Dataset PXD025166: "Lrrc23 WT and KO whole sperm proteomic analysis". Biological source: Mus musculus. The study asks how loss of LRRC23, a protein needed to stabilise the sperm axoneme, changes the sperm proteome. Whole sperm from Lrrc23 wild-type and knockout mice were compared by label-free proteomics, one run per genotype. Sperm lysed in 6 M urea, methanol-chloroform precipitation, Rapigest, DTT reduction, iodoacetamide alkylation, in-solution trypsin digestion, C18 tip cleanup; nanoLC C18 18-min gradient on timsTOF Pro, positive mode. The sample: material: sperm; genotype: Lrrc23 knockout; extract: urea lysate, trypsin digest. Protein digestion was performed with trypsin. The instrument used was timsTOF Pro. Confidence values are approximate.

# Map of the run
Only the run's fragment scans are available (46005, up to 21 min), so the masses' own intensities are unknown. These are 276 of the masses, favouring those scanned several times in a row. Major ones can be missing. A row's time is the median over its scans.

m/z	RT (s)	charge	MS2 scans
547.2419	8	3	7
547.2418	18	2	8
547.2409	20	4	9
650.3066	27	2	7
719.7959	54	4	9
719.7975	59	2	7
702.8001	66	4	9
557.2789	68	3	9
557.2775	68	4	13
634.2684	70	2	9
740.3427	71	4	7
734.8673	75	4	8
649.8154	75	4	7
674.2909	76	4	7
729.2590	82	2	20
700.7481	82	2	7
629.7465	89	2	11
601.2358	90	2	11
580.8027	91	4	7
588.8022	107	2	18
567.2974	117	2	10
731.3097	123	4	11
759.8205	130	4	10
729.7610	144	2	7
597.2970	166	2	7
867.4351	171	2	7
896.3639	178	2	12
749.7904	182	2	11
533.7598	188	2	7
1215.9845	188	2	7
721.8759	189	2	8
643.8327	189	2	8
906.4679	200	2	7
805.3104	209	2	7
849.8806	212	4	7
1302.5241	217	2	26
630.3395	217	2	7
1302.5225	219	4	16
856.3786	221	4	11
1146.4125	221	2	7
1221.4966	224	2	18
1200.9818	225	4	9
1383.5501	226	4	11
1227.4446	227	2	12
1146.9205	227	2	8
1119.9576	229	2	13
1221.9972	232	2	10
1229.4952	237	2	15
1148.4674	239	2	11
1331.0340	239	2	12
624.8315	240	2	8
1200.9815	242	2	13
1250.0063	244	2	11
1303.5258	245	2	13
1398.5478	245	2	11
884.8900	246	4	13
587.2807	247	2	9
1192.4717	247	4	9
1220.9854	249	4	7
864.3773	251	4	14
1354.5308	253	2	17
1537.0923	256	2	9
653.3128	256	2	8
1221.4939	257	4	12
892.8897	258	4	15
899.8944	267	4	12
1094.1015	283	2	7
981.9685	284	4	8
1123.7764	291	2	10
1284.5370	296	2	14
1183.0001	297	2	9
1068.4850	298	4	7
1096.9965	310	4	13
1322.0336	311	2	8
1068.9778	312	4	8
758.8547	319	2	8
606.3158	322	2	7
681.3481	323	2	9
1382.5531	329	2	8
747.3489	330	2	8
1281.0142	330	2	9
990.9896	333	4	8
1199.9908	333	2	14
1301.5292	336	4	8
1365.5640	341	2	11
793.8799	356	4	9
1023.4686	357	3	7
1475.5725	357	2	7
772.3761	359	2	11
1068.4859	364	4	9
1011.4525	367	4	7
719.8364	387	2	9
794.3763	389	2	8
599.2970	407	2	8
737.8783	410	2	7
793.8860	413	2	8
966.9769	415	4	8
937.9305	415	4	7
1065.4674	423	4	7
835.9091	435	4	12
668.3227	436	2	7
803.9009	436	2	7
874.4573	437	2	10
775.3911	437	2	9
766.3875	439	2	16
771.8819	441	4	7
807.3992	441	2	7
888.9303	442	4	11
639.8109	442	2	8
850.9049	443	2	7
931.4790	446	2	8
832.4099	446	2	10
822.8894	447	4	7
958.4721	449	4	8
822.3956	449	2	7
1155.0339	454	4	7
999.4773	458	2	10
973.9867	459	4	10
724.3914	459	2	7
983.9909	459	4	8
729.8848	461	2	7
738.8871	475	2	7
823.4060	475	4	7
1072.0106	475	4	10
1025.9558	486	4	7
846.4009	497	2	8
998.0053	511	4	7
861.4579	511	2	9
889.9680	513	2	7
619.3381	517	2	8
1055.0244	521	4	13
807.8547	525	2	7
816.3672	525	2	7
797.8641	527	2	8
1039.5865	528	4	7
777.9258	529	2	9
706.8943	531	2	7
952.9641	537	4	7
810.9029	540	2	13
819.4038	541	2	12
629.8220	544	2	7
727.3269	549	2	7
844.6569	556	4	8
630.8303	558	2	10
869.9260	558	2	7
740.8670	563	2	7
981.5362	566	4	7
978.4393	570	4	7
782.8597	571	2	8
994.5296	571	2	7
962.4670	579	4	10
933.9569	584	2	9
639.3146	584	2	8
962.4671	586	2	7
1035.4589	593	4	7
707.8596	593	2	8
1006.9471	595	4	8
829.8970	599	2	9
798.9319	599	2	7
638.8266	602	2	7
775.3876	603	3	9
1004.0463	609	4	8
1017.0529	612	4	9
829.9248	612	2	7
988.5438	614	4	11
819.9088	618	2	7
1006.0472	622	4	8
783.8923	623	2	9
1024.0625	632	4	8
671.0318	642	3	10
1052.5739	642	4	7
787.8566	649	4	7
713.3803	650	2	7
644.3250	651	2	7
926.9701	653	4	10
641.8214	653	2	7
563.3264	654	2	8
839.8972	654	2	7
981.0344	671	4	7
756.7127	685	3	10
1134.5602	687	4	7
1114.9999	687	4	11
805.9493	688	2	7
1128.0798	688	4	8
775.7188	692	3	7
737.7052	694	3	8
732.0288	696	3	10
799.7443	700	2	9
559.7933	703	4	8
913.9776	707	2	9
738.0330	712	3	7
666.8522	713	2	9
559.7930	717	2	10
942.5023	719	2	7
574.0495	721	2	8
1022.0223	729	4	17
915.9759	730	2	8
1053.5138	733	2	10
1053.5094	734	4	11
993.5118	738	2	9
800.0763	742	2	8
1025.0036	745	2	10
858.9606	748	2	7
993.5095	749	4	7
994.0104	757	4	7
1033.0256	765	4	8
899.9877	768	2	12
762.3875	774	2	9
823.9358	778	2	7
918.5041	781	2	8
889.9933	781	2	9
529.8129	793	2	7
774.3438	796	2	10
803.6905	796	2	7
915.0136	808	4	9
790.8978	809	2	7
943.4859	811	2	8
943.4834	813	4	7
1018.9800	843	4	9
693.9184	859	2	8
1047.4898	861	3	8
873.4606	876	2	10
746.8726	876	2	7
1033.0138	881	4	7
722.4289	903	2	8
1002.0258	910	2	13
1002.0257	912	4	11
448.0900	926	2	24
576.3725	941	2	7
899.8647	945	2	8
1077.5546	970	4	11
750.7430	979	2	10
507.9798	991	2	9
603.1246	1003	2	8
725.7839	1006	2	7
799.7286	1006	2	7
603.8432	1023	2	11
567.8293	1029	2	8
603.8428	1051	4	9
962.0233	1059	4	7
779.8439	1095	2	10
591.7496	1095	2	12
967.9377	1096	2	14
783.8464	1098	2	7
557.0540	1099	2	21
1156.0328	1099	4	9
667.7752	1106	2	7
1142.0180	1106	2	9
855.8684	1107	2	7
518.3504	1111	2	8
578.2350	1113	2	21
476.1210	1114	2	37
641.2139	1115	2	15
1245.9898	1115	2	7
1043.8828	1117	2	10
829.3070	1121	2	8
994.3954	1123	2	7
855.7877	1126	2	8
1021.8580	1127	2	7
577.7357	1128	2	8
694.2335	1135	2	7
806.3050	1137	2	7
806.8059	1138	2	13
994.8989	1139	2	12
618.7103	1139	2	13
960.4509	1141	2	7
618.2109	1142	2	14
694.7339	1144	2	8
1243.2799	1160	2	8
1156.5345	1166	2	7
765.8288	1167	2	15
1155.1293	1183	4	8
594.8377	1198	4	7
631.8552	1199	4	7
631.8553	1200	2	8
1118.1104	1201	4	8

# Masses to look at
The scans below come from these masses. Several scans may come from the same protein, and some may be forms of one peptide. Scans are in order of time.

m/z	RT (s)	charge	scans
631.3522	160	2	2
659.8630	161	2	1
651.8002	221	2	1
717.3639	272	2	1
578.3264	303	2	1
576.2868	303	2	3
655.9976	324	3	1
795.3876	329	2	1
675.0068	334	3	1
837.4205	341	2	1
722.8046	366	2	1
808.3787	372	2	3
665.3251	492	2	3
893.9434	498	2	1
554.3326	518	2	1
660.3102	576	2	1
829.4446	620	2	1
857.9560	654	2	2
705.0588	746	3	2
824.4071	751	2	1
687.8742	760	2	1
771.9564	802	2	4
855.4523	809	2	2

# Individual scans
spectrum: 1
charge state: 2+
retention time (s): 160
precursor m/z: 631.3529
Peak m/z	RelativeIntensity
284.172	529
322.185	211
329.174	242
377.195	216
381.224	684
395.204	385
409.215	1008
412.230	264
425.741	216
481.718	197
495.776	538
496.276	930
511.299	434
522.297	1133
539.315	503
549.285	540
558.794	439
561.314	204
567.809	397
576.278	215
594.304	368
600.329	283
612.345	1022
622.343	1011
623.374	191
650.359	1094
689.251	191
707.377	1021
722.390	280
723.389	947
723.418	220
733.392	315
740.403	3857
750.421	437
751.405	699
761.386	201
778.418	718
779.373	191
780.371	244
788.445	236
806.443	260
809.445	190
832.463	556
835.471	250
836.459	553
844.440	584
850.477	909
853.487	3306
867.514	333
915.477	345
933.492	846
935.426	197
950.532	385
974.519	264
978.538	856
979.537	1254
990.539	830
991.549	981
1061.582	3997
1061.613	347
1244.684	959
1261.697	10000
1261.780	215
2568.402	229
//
Fragment assignments: 284.172 (y2 +HK), 412.230 (y3 +Q), 511.299 (y4 +V), 612.345 (y5 +T), 740.403 (y6 +Q), 853.487 (y7 +I), 990.539 (y8 +H), 495.776 (y8++), 1061.582 (y9 +A), 409.215 (b4), 522.297 (b5 +I), 650.359 (b6 +Q), 751.405 (b7 +T), 850.477 (b8 +V), 425.741 (b8++), 978.538 (b9 +Q), 395.204 (y3-NH3), 722.390 (y6-H2O), 723.389 (y6-NH3), 835.471 (y7-H2O), 836.459 (y7-NH3), 733.392 (b7-H2O), 832.463 (b8-H2O), 381.224 (a4), 622.343 (parent-H2O++), 1261.697 (parent), 322.185 (internal AHI), 991.549 (y8 13C)
Putative peptide: TVAHIQTVQHK (prob. 0.99)
Protein: Long-chain specific acyl-CoA dehydrogenase, mitochondrial (Acadl, P51174)

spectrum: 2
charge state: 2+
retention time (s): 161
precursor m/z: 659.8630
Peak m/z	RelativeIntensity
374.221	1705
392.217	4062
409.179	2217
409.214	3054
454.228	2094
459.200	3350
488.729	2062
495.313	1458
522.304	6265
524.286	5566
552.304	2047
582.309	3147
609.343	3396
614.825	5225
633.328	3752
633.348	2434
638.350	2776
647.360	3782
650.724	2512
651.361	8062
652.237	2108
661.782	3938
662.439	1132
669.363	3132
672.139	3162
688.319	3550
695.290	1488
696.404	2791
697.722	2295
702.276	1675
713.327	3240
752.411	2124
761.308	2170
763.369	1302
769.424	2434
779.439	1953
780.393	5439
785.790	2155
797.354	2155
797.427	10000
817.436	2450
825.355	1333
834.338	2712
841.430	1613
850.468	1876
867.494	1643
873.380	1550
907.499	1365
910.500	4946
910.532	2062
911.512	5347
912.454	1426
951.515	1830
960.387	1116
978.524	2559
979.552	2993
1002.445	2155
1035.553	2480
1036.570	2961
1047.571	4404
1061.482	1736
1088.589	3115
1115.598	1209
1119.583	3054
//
Relative to scan 1, the neutral mass is about 57.02 Da heavier. The peaks in common include that scan's b4, b5, b8 and b9. Shifted by that mass, divided by the ion's charge: scan 1's y5 to 669.363, y6 to 797.427, y7 to 910.500, y8 to 1047.571, y8++ to 524.286.
Fragment assignments: 669.363 (y5), 797.427 (y6 +Q), 910.500 (y7 +I), 1047.571 (y8 +H), 524.286 (y8++), 609.343 (y10++ +VA), 409.214 (b4), 522.304 (b5 +I), 850.468 (b8 +QTV), 978.524 (b9 +Q), 780.393 (y6-NH3), 633.328 (b6-NH3), 651.361 (parent-NH3++)
Putative peptide: TVAHIQTVQH[Carbamidomethyl]K (prob. 0.55); TVAHIQTVQHK[Carbamidomethyl] (prob. 0.10)
The fragments leave the site open.
Protein: Long-chain specific acyl-CoA dehydrogenase, mitochondrial (Acadl, P51174), if the peptide is right

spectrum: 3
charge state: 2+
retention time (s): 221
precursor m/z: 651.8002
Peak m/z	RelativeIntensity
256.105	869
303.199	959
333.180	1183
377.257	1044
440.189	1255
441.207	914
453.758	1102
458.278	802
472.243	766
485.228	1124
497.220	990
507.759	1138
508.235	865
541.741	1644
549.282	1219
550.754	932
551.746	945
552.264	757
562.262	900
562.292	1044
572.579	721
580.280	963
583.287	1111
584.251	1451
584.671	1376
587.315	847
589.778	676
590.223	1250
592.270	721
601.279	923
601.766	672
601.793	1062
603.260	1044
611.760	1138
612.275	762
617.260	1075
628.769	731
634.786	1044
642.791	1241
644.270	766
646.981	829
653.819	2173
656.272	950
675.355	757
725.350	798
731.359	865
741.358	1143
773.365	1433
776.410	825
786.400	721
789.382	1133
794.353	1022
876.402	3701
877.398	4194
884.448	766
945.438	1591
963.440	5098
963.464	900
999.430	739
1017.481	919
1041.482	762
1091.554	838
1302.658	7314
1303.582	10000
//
Fragment assignments: 458.278 (y4), 587.315 (y5 +E), 789.382 (y7 +DS), 876.402 (y8 +S), 963.440 (y9 +S), 550.754 (y10++ +H), 601.279 (y11++ +T), 945.438 (y9-H2O), 541.741 (y10-H2O++), 592.270 (y11-H2O++), 642.791 (parent-H2O++)
Putative peptide: TTHSSDSEVPSR (prob. 0.99)
Protein: Clusterin (Clu, Q06890)

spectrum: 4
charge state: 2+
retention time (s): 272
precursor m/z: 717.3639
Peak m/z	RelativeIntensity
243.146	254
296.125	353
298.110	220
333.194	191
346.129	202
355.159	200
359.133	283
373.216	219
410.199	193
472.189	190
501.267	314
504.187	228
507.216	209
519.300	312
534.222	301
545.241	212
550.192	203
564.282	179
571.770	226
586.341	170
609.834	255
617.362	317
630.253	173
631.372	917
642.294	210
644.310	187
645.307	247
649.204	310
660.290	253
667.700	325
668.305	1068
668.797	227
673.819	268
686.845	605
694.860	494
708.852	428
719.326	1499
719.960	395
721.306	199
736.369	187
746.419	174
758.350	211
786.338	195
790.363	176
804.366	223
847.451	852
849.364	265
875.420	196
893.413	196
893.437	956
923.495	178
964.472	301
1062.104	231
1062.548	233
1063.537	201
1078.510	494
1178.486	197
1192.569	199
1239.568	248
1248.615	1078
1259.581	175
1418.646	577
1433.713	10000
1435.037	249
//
Fragment assignments: 631.372 (y5), 746.419 (y6 +D), 847.451 (y7 +T), 1062.548 (y9 +SQ), 1248.615 (y11 +GE), 243.146 (b2 +[Carbamidomethyl]-KG), 501.267 (y4-NH3), 355.159 (b3-NH3), 786.338 (b7-NH3), 708.852 (parent-NH3++)
Putative peptide: [Carbamidomethyl]-KGESQTDIEITR (prob. 0.30); K[Carbamidomethyl]GESQTDIEITR (prob. 0.05)
The fragments leave the site open.
Protein: T-complex protein 1 subunit gamma (Cct3, P80318), if the peptide is right

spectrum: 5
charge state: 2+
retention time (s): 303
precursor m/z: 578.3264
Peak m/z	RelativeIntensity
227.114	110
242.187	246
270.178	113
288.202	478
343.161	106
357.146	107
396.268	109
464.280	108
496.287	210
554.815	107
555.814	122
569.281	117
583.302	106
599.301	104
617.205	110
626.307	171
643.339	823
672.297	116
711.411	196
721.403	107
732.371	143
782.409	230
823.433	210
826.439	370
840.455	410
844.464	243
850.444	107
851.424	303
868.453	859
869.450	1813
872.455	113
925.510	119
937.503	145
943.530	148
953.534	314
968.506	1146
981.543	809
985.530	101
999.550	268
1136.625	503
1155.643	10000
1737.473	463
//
Fragment assignments: 288.202 (y2 +LR), 643.339 (y5 +PEE), 985.530 (y8 +VSR), 270.178 (b2 +[Carbamidomethyl]-IV), 868.453 (b7), 981.543 (b8 +L), 626.307 (y5-NH3), 782.409 (y6-NH3), 869.450 (y7-NH3), 968.506 (y8-NH3), 496.287 (b4-NH3), 721.403 (b6-H2O), 850.444 (b7-H2O), 851.424 (b7-NH3), 242.187 (a2), 840.455 (a7), 953.534 (a8), 1155.643 (parent)
Putative peptide: [Carbamidomethyl]-IVSRPEELR (prob. 0.85)
Protein: T-complex protein 1 subunit gamma (Cct3, P80318)

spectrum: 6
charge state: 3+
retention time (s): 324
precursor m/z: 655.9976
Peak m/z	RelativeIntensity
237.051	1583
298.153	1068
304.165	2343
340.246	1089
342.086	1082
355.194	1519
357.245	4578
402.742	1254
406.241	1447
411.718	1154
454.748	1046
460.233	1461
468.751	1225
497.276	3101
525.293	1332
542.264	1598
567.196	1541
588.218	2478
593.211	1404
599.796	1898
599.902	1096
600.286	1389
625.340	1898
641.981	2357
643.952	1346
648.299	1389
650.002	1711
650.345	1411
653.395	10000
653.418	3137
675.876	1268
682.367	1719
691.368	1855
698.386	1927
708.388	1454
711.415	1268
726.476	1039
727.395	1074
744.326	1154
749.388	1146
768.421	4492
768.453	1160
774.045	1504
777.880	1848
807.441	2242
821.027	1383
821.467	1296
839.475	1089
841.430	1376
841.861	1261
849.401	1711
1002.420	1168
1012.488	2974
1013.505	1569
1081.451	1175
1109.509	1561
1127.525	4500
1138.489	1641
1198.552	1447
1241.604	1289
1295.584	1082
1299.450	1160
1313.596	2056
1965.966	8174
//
Fragment assignments: 357.245 (y3 +PLK), 653.395 (y7), 768.421 (y8 +D), 1012.488 (y10 +ED), 1127.525 (y11 +D), 497.276 (b4), 625.340 (b5 +Q), 839.475 (b7 +TL), 542.264 (b9++ +DE), 1198.552 (b10 +D), 599.796 (b10++), 1313.596 (b11 +D), 1109.509 (y11-H2O), 304.165 (b5-H2O++), 708.388 (b6-H2O), 821.467 (b7-H2O), 411.718 (b7-NH3++), 468.751 (b8-H2O++), 1295.584 (b11-H2O), 648.299 (b11-H2O++), 650.002 (parent-H2O+++), 1965.966 (parent)
Putative peptide: RKPDQTLDEDDPGAAPLK (prob. 0.90)
Protein: Basigin (Bsg, P18572)

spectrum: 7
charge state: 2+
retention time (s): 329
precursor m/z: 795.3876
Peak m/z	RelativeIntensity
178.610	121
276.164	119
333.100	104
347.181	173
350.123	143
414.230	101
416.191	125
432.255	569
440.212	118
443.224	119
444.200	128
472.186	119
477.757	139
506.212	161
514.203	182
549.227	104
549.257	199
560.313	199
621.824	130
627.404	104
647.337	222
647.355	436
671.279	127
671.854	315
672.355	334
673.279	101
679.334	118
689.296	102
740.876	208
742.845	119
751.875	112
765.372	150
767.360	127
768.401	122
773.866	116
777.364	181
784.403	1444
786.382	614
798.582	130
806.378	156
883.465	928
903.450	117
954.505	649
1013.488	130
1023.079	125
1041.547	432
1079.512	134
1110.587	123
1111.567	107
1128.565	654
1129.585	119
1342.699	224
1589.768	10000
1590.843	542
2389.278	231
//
Fragment assignments: 276.164 (y2 +TR), 432.255 (y4 +GV), 560.313 (y5 +Q), 647.355 (y6 +S), 784.403 (y7 +H), 883.465 (y8 +V), 954.505 (y9 +A), 477.757 (y9++), 1041.547 (y10 +S), 1128.565 (y11 +S), 1342.699 (y13 +TL), 671.854 (y13++), 751.875 (y14++ +C[Carbamidomethyl]), 549.227 (b5), 806.378 (b8 +SAV), 1110.587 (y11-H2O), 1111.567 (y11-NH3), 444.200 (b4-H2O), 689.296 (b7-H2O), 786.382 (parent-H2O++), 1589.768 (parent), 672.355 (y13++ 13C)
Putative peptide: SC[Carbamidomethyl]TLSSAVHSQGVTR (prob. 0.99)
Protein: Methylosome protein WDR77 (Wdr77, Q99J09)

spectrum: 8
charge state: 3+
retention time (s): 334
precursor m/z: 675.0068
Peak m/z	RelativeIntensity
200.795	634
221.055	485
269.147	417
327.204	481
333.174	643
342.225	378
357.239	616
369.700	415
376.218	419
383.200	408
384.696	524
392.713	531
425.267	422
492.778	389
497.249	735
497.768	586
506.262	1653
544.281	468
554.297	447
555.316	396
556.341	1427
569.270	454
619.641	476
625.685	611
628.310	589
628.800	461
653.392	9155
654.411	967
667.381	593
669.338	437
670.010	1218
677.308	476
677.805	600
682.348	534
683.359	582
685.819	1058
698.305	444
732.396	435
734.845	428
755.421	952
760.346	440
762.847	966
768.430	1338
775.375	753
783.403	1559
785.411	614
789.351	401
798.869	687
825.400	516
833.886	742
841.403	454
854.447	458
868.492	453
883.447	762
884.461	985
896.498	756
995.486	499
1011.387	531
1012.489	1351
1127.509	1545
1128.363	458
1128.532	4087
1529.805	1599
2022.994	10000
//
Fragment assignments: 556.341 (y6), 653.392 (y7 +P), 327.204 (y7++), 768.430 (y8 +D), 883.447 (y9 +D), 1012.489 (y10 +E), 1127.509 (y11 +D), 841.403 (y16++), 342.225 (b2 +[Carbamidomethyl]-RK), 554.297 (b4 +PD), 783.403 (b6 +QT), 896.498 (b7 +L), 506.262 (b8++ +D), 628.310 (b10++ +ED), 685.819 (b11++ +D), 762.847 (b13++ +PG), 833.886 (b15++ +AA), 995.486 (y10-NH3), 269.147 (b4-NH3++), 333.174 (b5-NH3++), 383.200 (b6-H2O++), 677.308 (b11-NH3++), 789.351 (b14-H2O++), 868.492 (a7), 669.338 (parent-NH3+++), 2022.994 (parent), 677.805 (b11-NH3++ 13C)
Putative peptide: [Carbamidomethyl]-RKPDQTLDEDDPGAAPLK (prob. 0.40); RK[Carbamidomethyl]PDQTLDEDDPGAAPLK (prob. 0.15); RKPD[Carbamidomethyl]QTLDEDDPGAAPLK (prob. 0.05)
The fragments leave the site open.
Protein: Basigin (Bsg, P18572), if the peptide is right

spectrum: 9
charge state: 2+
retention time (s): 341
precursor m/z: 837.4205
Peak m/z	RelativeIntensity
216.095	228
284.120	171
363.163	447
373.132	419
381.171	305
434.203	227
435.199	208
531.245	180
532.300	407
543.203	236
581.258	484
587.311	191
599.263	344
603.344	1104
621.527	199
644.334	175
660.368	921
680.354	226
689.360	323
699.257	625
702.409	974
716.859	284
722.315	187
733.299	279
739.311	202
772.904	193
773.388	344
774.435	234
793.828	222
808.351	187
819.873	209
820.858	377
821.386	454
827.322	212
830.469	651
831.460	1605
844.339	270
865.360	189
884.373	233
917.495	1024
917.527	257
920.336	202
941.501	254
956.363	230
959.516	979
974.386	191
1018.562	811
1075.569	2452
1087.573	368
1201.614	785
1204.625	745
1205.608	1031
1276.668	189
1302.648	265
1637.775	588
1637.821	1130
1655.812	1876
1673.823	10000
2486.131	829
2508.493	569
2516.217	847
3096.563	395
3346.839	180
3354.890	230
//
Fragment assignments: 603.344 (y5), 660.368 (y6 +G), 830.469 (y8 +GL), 917.495 (y9 +S), 1018.562 (y10 +T), 1075.569 (y11 +G), 1204.625 (y12 +E), 772.904 (y16++), 599.263 (b6), 680.354 (y14-NH3++), 381.171 (b4-H2O), 581.258 (b6-H2O), 739.311 (b8-H2O), 1673.823 (parent)
Putative peptide: EPATAEGTSGLGQQVTK (prob. 0.99)
Protein: Scm polycomb group protein like 2 (Scml2, B1AVB2)

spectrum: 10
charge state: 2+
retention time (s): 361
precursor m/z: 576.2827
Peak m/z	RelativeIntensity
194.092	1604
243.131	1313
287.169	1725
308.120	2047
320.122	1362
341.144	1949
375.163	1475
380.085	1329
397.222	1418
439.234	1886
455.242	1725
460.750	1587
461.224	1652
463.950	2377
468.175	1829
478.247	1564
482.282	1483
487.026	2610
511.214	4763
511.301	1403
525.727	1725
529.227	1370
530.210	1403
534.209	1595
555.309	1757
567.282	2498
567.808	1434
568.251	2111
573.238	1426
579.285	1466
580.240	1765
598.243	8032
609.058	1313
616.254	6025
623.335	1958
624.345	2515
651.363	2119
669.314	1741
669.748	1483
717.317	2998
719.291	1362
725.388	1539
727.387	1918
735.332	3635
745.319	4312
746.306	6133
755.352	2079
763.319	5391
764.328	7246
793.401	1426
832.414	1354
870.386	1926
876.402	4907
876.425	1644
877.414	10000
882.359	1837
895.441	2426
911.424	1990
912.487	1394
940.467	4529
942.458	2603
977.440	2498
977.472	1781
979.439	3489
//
Fragment assignments: 623.335 (y5), 940.467 (y8 +EST), 341.144 (b3 +QT[Dehydrated]E), 529.227 (b5 +ST), 616.254 (b6 +S), 763.319 (b7 +F), 876.402 (b8 +L), 793.401 (y7-H2O), 194.092 (b2-H2O), 511.214 (b5-H2O), 598.243 (b6-H2O), 745.319 (b7-H2O), 746.306 (b7-NH3), 567.282 (parent-H2O++)
Putative peptide: QT[Dehydrated]ESTSFLEK (prob. 0.60)
Protein: Proteasome subunit alpha type-6 (Psma6, Q9QUM9), if the peptide is right

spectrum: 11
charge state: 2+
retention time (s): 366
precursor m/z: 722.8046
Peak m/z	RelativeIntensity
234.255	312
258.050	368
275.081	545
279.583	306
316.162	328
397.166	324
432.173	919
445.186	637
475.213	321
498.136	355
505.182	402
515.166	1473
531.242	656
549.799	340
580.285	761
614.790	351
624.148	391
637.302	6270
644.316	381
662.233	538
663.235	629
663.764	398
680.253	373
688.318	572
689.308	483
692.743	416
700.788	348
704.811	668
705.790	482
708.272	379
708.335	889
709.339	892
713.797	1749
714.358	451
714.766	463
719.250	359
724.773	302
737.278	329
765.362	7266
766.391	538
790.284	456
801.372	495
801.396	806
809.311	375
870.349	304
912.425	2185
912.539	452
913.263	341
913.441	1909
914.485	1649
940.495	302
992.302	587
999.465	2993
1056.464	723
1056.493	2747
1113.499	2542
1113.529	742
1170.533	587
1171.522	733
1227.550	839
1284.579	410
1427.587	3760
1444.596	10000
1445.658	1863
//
Fragment assignments: 637.302 (y5), 708.335 (y6 +A), 1056.493 (y9 +NSF), 1170.533 (y10 +N), 275.081 (b2 +NC[Carbamidomethyl]), 737.278 (b6), 258.050 (b2-NH3), 719.250 (b6-H2O), 790.284 (b7-H2O), 713.797 (parent-H2O++)
Putative peptide: NC[Carbamidomethyl]NNSFAKC[Carbamidomethyl]SSR (prob. 0.90)
Protein: Macrophage colony-stimulating factor 1 (Csf1, P07141)

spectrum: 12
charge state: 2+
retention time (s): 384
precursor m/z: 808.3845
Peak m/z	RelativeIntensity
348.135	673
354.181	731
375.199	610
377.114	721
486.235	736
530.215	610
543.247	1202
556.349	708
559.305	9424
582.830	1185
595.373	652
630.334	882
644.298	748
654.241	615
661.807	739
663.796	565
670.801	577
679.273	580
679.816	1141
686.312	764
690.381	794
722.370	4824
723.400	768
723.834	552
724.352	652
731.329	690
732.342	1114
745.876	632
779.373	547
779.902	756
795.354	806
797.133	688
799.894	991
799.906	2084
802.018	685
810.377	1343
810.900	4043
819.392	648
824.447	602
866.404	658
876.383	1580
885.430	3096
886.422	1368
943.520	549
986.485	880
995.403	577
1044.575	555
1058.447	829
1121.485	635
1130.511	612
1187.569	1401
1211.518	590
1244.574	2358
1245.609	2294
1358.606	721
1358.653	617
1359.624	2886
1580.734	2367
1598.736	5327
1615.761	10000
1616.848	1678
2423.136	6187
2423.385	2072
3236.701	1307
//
Fragment assignments: 559.305 (y5), 722.370 (y6 +Y), 885.430 (y7 +Y), 986.485 (y8 +T), 1187.569 (y11 +GGS), 486.235 (b5), 543.247 (b6 +G), 731.329 (b8 +ST), 686.312 (y13-NH3++), 876.383 (b9-H2O), 1615.761 (parent)
Putative peptide: INSNGGSTYYPDTVK (prob. 0.99)
Protein: Ig heavy chain V region RF (P18524)

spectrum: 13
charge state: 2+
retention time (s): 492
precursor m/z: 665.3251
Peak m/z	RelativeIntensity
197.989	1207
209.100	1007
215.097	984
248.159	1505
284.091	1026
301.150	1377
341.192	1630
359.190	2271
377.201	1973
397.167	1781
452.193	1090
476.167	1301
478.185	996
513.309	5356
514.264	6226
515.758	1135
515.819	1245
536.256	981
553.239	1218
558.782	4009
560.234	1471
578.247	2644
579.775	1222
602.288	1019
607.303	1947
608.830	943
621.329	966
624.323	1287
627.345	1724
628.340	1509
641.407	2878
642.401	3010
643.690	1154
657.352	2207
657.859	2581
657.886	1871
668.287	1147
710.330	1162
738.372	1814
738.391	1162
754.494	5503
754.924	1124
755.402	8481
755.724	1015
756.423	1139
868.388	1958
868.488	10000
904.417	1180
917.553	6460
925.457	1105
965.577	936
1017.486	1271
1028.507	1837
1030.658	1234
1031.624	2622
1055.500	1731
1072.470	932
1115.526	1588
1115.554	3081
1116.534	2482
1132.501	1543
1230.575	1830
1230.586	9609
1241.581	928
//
Fragment assignments: 248.159 (y2 +TK), 377.201 (y3 +E), 514.264 (y4 +H), 627.345 (y5 +L), 755.402 (y6 +Q), 868.488 (y7 +L), 1028.507 (y8 +C[Carbamidomethyl]), 1115.554 (y9 +S), 1230.575 (y10 +D), 359.190 (y3-H2O), 738.372 (y6-NH3)
Putative peptide: VDSC[Carbamidomethyl]LQLHETK (prob. 0.99)
Protein: Long-chain specific acyl-CoA dehydrogenase, mitochondrial (Acadl, P51174)

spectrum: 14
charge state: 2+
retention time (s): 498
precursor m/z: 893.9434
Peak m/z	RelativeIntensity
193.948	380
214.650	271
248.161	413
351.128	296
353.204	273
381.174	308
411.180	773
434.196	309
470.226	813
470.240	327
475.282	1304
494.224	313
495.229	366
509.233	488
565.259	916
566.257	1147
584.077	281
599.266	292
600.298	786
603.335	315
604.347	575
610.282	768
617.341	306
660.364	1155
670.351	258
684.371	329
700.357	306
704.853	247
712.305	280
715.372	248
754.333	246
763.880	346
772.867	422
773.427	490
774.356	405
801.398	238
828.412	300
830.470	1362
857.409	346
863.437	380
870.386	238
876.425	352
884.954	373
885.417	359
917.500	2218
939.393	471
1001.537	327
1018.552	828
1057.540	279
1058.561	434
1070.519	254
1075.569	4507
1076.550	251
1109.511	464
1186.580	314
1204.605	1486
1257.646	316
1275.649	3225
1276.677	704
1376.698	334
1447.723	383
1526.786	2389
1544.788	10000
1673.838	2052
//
Against scan 9, this peptide measures about 113.05 Da heavier. Recurring here: that scan's y5, y6, y8, y9, y10, y11 and y12. Moved by the same mass: scan 9's b6 to 712.305 (b7 here).
Fragment assignments: 248.161 (y2 +TK), 475.282 (y4 +QV), 603.335 (y5 +Q), 660.364 (y6 +G), 830.470 (y8 +GL), 917.500 (y9 +S), 1018.552 (y10 +T), 1075.569 (y11 +G), 1204.605 (y12 +E), 1275.649 (y13 +A), 1376.698 (y14 +T), 1447.723 (y15 +A), 1544.788 (y16 +P), 1673.838 (y17 +E), 411.180 (b4), 712.305 (b7 +TAE), 870.386 (b9 +GT), 1001.537 (y10-NH3), 1058.561 (y11-NH3), 1257.646 (y13-H2O), 715.372 (y15-H2O++), 1526.786 (y16-H2O), 763.880 (y16-H2O++), 828.412 (y17-H2O++), 494.224 (b5-H2O), 565.259 (b6-H2O), 939.393 (b10-H2O), 1109.511 (b12-H2O), 884.954 (parent-H2O++), 885.417 (parent-NH3++), 470.226 (internal PATAE)
Putative peptide: [Acetyl]-AEPATAEGTSGLGQQVTK (prob. 0.99)
Protein: Scm polycomb group protein like 2 (Scml2, B1AVB2)

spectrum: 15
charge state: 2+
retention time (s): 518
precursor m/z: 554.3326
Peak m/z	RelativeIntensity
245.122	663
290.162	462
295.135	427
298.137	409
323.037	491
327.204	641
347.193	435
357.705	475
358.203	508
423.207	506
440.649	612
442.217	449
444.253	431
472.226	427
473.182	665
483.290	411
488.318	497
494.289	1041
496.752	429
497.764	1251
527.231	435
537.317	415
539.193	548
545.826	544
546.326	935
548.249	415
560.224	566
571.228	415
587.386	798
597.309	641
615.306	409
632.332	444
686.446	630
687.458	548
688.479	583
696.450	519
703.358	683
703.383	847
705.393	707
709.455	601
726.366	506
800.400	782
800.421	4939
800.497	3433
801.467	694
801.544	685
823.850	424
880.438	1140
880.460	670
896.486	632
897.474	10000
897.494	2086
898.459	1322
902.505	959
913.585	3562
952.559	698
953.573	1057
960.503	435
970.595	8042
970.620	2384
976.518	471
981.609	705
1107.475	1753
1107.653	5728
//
Fragment assignments: 488.318 (y4), 587.386 (y5 +V), 686.446 (y6 +V), 800.497 (y7 +N), 913.585 (y8 +L), 970.595 (y9 +G), 245.122 (y2-NH3), 358.203 (y3-NH3), 953.573 (y9-NH3), 290.162 (b3-H2O), 545.826 (parent-NH3++), 1107.653 (parent), 327.204 (internal LNV)
Putative peptide: HGLNVVLISR (prob. 0.99)
Protein: 17-beta-hydroxysteroid dehydrogenase type 3 (Hsd17b3, P70385)

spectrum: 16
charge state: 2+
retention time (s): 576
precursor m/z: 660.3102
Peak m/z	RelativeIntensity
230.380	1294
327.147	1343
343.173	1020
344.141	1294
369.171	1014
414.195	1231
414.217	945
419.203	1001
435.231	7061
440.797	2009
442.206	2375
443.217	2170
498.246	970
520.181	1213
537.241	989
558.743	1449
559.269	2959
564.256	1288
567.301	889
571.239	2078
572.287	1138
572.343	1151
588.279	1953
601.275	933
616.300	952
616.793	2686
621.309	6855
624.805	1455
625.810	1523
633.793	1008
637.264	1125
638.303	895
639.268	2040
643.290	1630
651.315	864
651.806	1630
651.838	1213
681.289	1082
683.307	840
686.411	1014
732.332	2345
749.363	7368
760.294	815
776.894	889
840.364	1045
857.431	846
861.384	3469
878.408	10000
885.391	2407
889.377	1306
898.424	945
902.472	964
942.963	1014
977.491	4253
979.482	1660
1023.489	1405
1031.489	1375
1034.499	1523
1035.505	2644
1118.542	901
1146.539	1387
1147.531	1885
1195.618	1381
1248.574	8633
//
Fragment assignments: 435.231 (y3 +PYR), 621.309 (y4 +W), 749.363 (y5 +Q), 878.408 (y6 +E), 977.491 (y7 +V), 1034.499 (y8 +G), 559.269 (y9++ +T[Dehydrated]), 1248.574 (y10 +M), 442.206 (b5), 571.239 (b6 +E), 885.391 (b8 +QW), 732.332 (y5-NH3), 861.384 (y6-NH3), 681.289 (b7-H2O), 651.315 (parent-H2O++), 651.806 (parent-NH3++), 369.171 (internal T[Dehydrated]GVE), 414.195 (internal GVEQ)
Putative peptide: AMT[Dehydrated]GVEQWPYR (prob. 0.90)
Protein: T-complex protein 1 subunit gamma (Cct3, P80318)

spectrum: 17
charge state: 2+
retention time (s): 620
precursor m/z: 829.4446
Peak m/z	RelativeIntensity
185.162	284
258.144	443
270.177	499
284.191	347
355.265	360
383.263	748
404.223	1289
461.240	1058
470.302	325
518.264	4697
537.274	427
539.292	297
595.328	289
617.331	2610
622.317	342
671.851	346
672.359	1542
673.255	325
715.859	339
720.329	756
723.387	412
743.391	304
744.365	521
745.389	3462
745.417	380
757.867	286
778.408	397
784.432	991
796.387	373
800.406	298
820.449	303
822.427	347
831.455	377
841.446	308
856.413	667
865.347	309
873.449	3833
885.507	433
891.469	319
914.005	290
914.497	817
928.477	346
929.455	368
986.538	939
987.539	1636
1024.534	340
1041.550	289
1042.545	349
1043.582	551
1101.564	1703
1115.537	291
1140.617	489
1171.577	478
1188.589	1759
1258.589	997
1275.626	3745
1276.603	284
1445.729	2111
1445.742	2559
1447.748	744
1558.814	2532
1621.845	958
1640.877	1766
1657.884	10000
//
Fragment assignments: 404.223 (y4), 461.240 (y5 +G), 518.264 (y6 +G), 617.331 (y7 +V), 745.389 (y8 +Q), 873.449 (y9 +Q), 986.538 (y10 +L), 1101.564 (y11 +D), 1188.589 (y12 +S), 1275.626 (y13 +S), 1445.729 (y15 +GL), 1558.814 (y16 +I), 270.177 (b3 +VIG), 383.263 (b4 +L), 470.302 (b5 +S), 672.359 (b7 +SD), 1041.550 (b10 +LQQ), 1140.617 (b11 +V), 856.413 (y9-NH3), 1171.577 (y12-NH3), 1258.589 (y13-NH3), 1024.534 (b10-NH3), 185.162 (a2), 355.265 (a4), 820.449 (parent-H2O++), 1657.884 (parent), 258.144 (internal GLS), 1042.545 (b10 13C)
Putative peptide: VIGLSSDLQQVGGASAR (prob. 0.99)
Protein: Eukaryotic translation initiation factor 3 subunit F (Eif3f, Q9DCH4)

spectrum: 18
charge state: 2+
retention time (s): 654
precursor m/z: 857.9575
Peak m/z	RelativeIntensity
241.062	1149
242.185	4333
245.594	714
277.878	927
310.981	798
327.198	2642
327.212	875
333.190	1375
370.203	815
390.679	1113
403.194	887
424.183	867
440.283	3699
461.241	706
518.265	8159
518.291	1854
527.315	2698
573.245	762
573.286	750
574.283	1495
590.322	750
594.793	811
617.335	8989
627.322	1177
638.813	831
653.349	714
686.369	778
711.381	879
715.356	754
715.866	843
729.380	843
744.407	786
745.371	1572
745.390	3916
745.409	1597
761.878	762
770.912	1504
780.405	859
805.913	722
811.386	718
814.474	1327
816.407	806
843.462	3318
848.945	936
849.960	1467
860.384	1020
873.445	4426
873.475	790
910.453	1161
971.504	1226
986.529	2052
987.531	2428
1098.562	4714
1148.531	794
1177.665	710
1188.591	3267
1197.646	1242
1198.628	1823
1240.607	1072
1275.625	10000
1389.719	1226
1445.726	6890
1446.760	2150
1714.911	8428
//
Compared with scan 17, the neutral mass is about 57.03 Da heavier. Shared peaks include scan 17's y6, y7, y8, y9, y10, y12, y13 and y15. Moved by the same mass: that scan's b3 to 327.198, b4 to 440.283, b5 to 527.315, b7 to 729.380, b10 to 1098.562.
Fragment assignments: 333.190 (y3 +SAR), 461.241 (y5 +GA), 518.265 (y6 +G), 617.335 (y7 +V), 745.390 (y8 +Q), 873.445 (y9 +Q), 986.529 (y10 +L), 1188.591 (y12 +SD), 594.793 (y12++), 1275.625 (y13 +S), 1445.726 (y15 +GL), 327.198 (b3 +[Carbamidomethyl]-VIG), 440.283 (b4 +L), 527.315 (b5 +S), 729.380 (b7 +SD), 1098.562 (b10 +LQQ), 1197.646 (b11 +V), 770.912 (y16-H2O++), 242.185 (a2), 848.945 (parent-H2O++), 987.531 (y10 13C)
Putative peptide: [Carbamidomethyl]-VIGLSSDLQQVGGASAR (prob. 0.75)
Protein: Eukaryotic translation initiation factor 3 subunit F (Eif3f, Q9DCH4), if the peptide is right

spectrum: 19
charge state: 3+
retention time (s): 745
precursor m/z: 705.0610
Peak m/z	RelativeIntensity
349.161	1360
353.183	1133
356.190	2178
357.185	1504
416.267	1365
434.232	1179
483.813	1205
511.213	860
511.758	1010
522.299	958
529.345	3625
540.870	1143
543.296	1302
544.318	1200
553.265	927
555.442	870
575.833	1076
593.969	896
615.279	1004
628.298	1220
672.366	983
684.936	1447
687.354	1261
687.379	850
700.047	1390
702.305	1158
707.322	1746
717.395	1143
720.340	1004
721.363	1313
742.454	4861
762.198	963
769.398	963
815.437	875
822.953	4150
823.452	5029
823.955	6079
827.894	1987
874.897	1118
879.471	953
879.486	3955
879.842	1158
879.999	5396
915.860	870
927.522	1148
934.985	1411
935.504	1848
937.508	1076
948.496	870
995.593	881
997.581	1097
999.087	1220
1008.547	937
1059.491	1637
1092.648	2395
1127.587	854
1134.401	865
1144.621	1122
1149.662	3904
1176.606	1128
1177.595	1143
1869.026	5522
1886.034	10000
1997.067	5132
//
Fragment assignments: 416.267 (y3 +LQR), 529.345 (y4 +I), 742.454 (y6 +NV), 995.593 (y9 +GPV), 1092.648 (y10 +P), 1149.662 (y11 +G), 717.395 (y13++ +HF), 822.953 (y15++ +PN), 879.486 (y16++ +L), 1886.034 (y17 +Q), 356.190 (b3 +VQQ), 1869.026 (y17-NH3), 1997.067 (y18-NH3), 349.161 (internal PNH), 823.452 (y15++ 13C), 823.955 (y15++ 13C2)
Putative peptide: VQQLPNHFGPGPVNVILQR (prob. 0.99)
Protein: Scm polycomb group protein like 2 (Scml2, B1AVB2)

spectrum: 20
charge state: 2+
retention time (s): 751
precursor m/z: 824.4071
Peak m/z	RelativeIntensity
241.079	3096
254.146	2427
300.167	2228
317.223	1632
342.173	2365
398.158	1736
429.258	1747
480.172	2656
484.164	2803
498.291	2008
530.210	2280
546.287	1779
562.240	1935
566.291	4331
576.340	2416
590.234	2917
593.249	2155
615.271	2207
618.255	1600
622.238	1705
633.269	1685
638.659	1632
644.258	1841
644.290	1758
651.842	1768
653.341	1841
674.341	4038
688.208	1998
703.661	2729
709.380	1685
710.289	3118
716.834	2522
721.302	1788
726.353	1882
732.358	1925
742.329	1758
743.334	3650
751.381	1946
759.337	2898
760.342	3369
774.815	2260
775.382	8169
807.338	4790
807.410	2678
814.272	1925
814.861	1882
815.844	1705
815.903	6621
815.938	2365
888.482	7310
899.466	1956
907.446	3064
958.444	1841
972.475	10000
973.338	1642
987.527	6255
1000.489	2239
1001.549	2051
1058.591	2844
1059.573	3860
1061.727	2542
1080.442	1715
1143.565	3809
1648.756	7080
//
Fragment assignments: 317.223 (y3 +IGK), 546.287 (y6 +GDG), 674.341 (y8 +GA), 775.382 (y9 +T), 888.482 (y10 +I), 987.527 (y11 +V), 1058.591 (y12 +A), 590.234 (b5), 760.342 (b7 +AV), 644.258 (b6-NH3), 742.329 (b7-H2O), 562.240 (a5), 815.903 (parent-NH3++)
Putative peptide: SMGQWAVITGAGDGIGK (prob. 0.90)
Protein: 17-beta-hydroxysteroid dehydrogenase type 3 (Hsd17b3, P70385)

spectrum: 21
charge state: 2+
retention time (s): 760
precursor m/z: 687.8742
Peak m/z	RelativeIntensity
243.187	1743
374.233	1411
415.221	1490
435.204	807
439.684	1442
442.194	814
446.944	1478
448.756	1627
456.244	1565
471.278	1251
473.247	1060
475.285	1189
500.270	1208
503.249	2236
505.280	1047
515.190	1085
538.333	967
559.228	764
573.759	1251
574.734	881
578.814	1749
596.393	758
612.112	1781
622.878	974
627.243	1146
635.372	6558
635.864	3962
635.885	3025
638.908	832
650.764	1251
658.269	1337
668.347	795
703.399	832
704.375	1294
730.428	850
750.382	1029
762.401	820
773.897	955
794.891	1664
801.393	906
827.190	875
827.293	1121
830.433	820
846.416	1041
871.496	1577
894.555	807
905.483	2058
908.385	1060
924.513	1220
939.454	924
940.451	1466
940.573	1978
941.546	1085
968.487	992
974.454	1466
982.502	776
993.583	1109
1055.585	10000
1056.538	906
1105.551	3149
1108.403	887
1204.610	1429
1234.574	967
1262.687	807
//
Fragment assignments: nothing assigned
Putative peptide: unidentified

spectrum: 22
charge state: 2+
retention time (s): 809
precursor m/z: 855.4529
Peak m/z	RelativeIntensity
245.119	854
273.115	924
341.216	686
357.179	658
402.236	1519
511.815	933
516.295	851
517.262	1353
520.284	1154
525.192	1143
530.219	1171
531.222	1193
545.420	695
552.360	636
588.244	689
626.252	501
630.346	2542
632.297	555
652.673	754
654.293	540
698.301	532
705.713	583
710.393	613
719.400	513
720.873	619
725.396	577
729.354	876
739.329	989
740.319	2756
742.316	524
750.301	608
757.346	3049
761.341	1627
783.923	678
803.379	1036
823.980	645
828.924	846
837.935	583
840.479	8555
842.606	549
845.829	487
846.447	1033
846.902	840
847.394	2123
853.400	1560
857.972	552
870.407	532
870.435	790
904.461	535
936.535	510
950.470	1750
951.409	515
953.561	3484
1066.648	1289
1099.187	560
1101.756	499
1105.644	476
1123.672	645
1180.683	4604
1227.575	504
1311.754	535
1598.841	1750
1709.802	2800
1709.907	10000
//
Fragment assignments: 402.236 (y4), 517.262 (y5 +D), 630.346 (y6 +L), 840.479 (y8 +PL), 953.561 (y9 +L), 1066.648 (y10 +I), 1123.672 (y11 +G), 1180.683 (y12 +G), 719.400 (y14++ +QE), 273.115 (b2 +[Carbamidomethyl]-SQ), 530.219 (b4 +QE), 757.346 (b7 +GGI), 870.435 (b8 +L), 936.535 (y9-NH3), 1105.644 (y11-H2O), 710.393 (y14-H2O++), 626.252 (b6-H2O), 739.329 (b7-H2O), 740.319 (b7-NH3), 853.400 (b8-NH3), 950.470 (b9-NH3), 729.354 (a7), 846.447 (parent-H2O++), 1709.907 (parent), 341.216 (internal GGIL), 357.179 (internal EGGI)
Putative peptide: [Carbamidomethyl]-SQQEGGILPLLDSPAK (prob. 0.30)
Protein: UDP-glucuronosyltransferase 1A7 (Ugt1a7, Q6ZQM8), if the peptide is right

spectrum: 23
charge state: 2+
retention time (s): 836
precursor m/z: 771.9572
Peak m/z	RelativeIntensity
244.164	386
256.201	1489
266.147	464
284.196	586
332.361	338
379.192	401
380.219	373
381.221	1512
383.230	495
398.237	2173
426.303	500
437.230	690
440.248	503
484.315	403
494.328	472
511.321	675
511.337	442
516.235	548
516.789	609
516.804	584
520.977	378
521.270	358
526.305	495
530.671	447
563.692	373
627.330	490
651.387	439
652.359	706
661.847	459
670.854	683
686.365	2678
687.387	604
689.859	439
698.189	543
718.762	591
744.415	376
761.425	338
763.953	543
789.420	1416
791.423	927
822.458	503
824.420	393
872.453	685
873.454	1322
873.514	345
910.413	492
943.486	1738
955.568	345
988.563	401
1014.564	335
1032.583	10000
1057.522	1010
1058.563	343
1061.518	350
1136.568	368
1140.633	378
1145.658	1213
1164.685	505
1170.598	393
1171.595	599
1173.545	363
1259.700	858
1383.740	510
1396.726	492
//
Fragment assignments: 244.164 (y2 +PK), 381.221 (y3 +H), 1032.583 (y9), 516.789 (y9++), 1145.658 (y10 +I), 1259.700 (y11 +N), 284.196 (b2 +[Carbamidomethyl]-LL), 398.237 (b3 +N), 511.321 (b4 +I), 1014.564 (y9-H2O), 256.201 (a2), 652.359 (internal PINDIV)
Putative peptide: [Carbamidomethyl]-LLNIPINDIVHPK (prob. 0.70)
Protein: DnaJ homolog subfamily B member 13 (Dnajb13, Q80Y75), if the peptide is right

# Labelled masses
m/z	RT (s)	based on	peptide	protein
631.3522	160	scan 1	TVAHIQTVQHK	Acadl
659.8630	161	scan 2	TVAHIQTVQH[Carbamidomethyl]K (uncertain)	Acadl, if the peptide is right
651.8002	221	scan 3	TTHSSDSEVPSR	Clu
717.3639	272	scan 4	[Carbamidomethyl]-KGESQTDIEITR (only a guess)	Cct3, if the peptide is right
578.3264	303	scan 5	[Carbamidomethyl]-IVSRPEELR	Cct3
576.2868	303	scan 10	QT[Dehydrated]ESTSFLEK (uncertain)	Psma6, if the peptide is right
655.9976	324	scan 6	RKPDQTLDEDDPGAAPLK	Bsg
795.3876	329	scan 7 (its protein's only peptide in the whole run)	SC[Carbamidomethyl]TLSSAVHSQGVTR	Wdr77 (rests on one peptide)
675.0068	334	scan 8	[Carbamidomethyl]-RKPDQTLDEDDPGAAPLK (only a guess)	Bsg, if the peptide is right
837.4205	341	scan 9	EPATAEGTSGLGQQVTK	Scml2
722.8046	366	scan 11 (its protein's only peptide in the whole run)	NC[Carbamidomethyl]NNSFAKC[Carbamidomethyl]SSR	Csf1 (rests on one peptide)
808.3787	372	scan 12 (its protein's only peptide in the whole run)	INSNGGSTYYPDTVK	Ig heavy chain V region RF (P18524) (rests on one peptide)
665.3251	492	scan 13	VDSC[Carbamidomethyl]LQLHETK	Acadl
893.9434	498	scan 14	[Acetyl]-AEPATAEGTSGLGQQVTK	Scml2
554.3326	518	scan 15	HGLNVVLISR	Hsd17b3
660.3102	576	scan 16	AMT[Dehydrated]GVEQWPYR	Cct3
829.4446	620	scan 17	VIGLSSDLQQVGGASAR	Eif3f
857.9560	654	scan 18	[Carbamidomethyl]-VIGLSSDLQQVGGASAR (uncertain)	Eif3f, if the peptide is right
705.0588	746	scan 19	VQQLPNHFGPGPVNVILQR	Scml2
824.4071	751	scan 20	SMGQWAVITGAGDGIGK	Hsd17b3
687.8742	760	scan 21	unassigned	-
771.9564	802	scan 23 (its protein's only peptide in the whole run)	[Carbamidomethyl]-LLNIPINDIVHPK (uncertain)	Dnajb13, if the peptide is right (rests on one peptide)
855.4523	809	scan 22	[Carbamidomethyl]-SQQEGGILPLLDSPAK (only a guess)	Ugt1a7, if the peptide is right

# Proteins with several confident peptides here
- Scans 1 and 13: 2 peptides of Long-chain specific acyl-CoA dehydrogenase, mitochondrial (Acadl, P51174). These scans cover residues 323-333 and 348-358 of its 430 residues. Scan 2 may belong here too.
- Scans 5 and 16: 2 peptides of T-complex protein 1 subunit gamma (Cct3, P80318). These scans cover residues 331-339 and 428-438 of its 545 residues. Scan 4 may belong here too.
- Scans 9, 14 and 19: 3 peptides of Scm polycomb group protein like 2 (Scml2, B1AVB2). These scans cover residues 2-19 and 679-697 of its 827 residues.
- Scans 15 and 20: 2 peptides of 17-beta-hydroxysteroid dehydrogenase type 3 (Hsd17b3, P70385). These scans cover residues 42-58 and 67-76 of its 305 residues.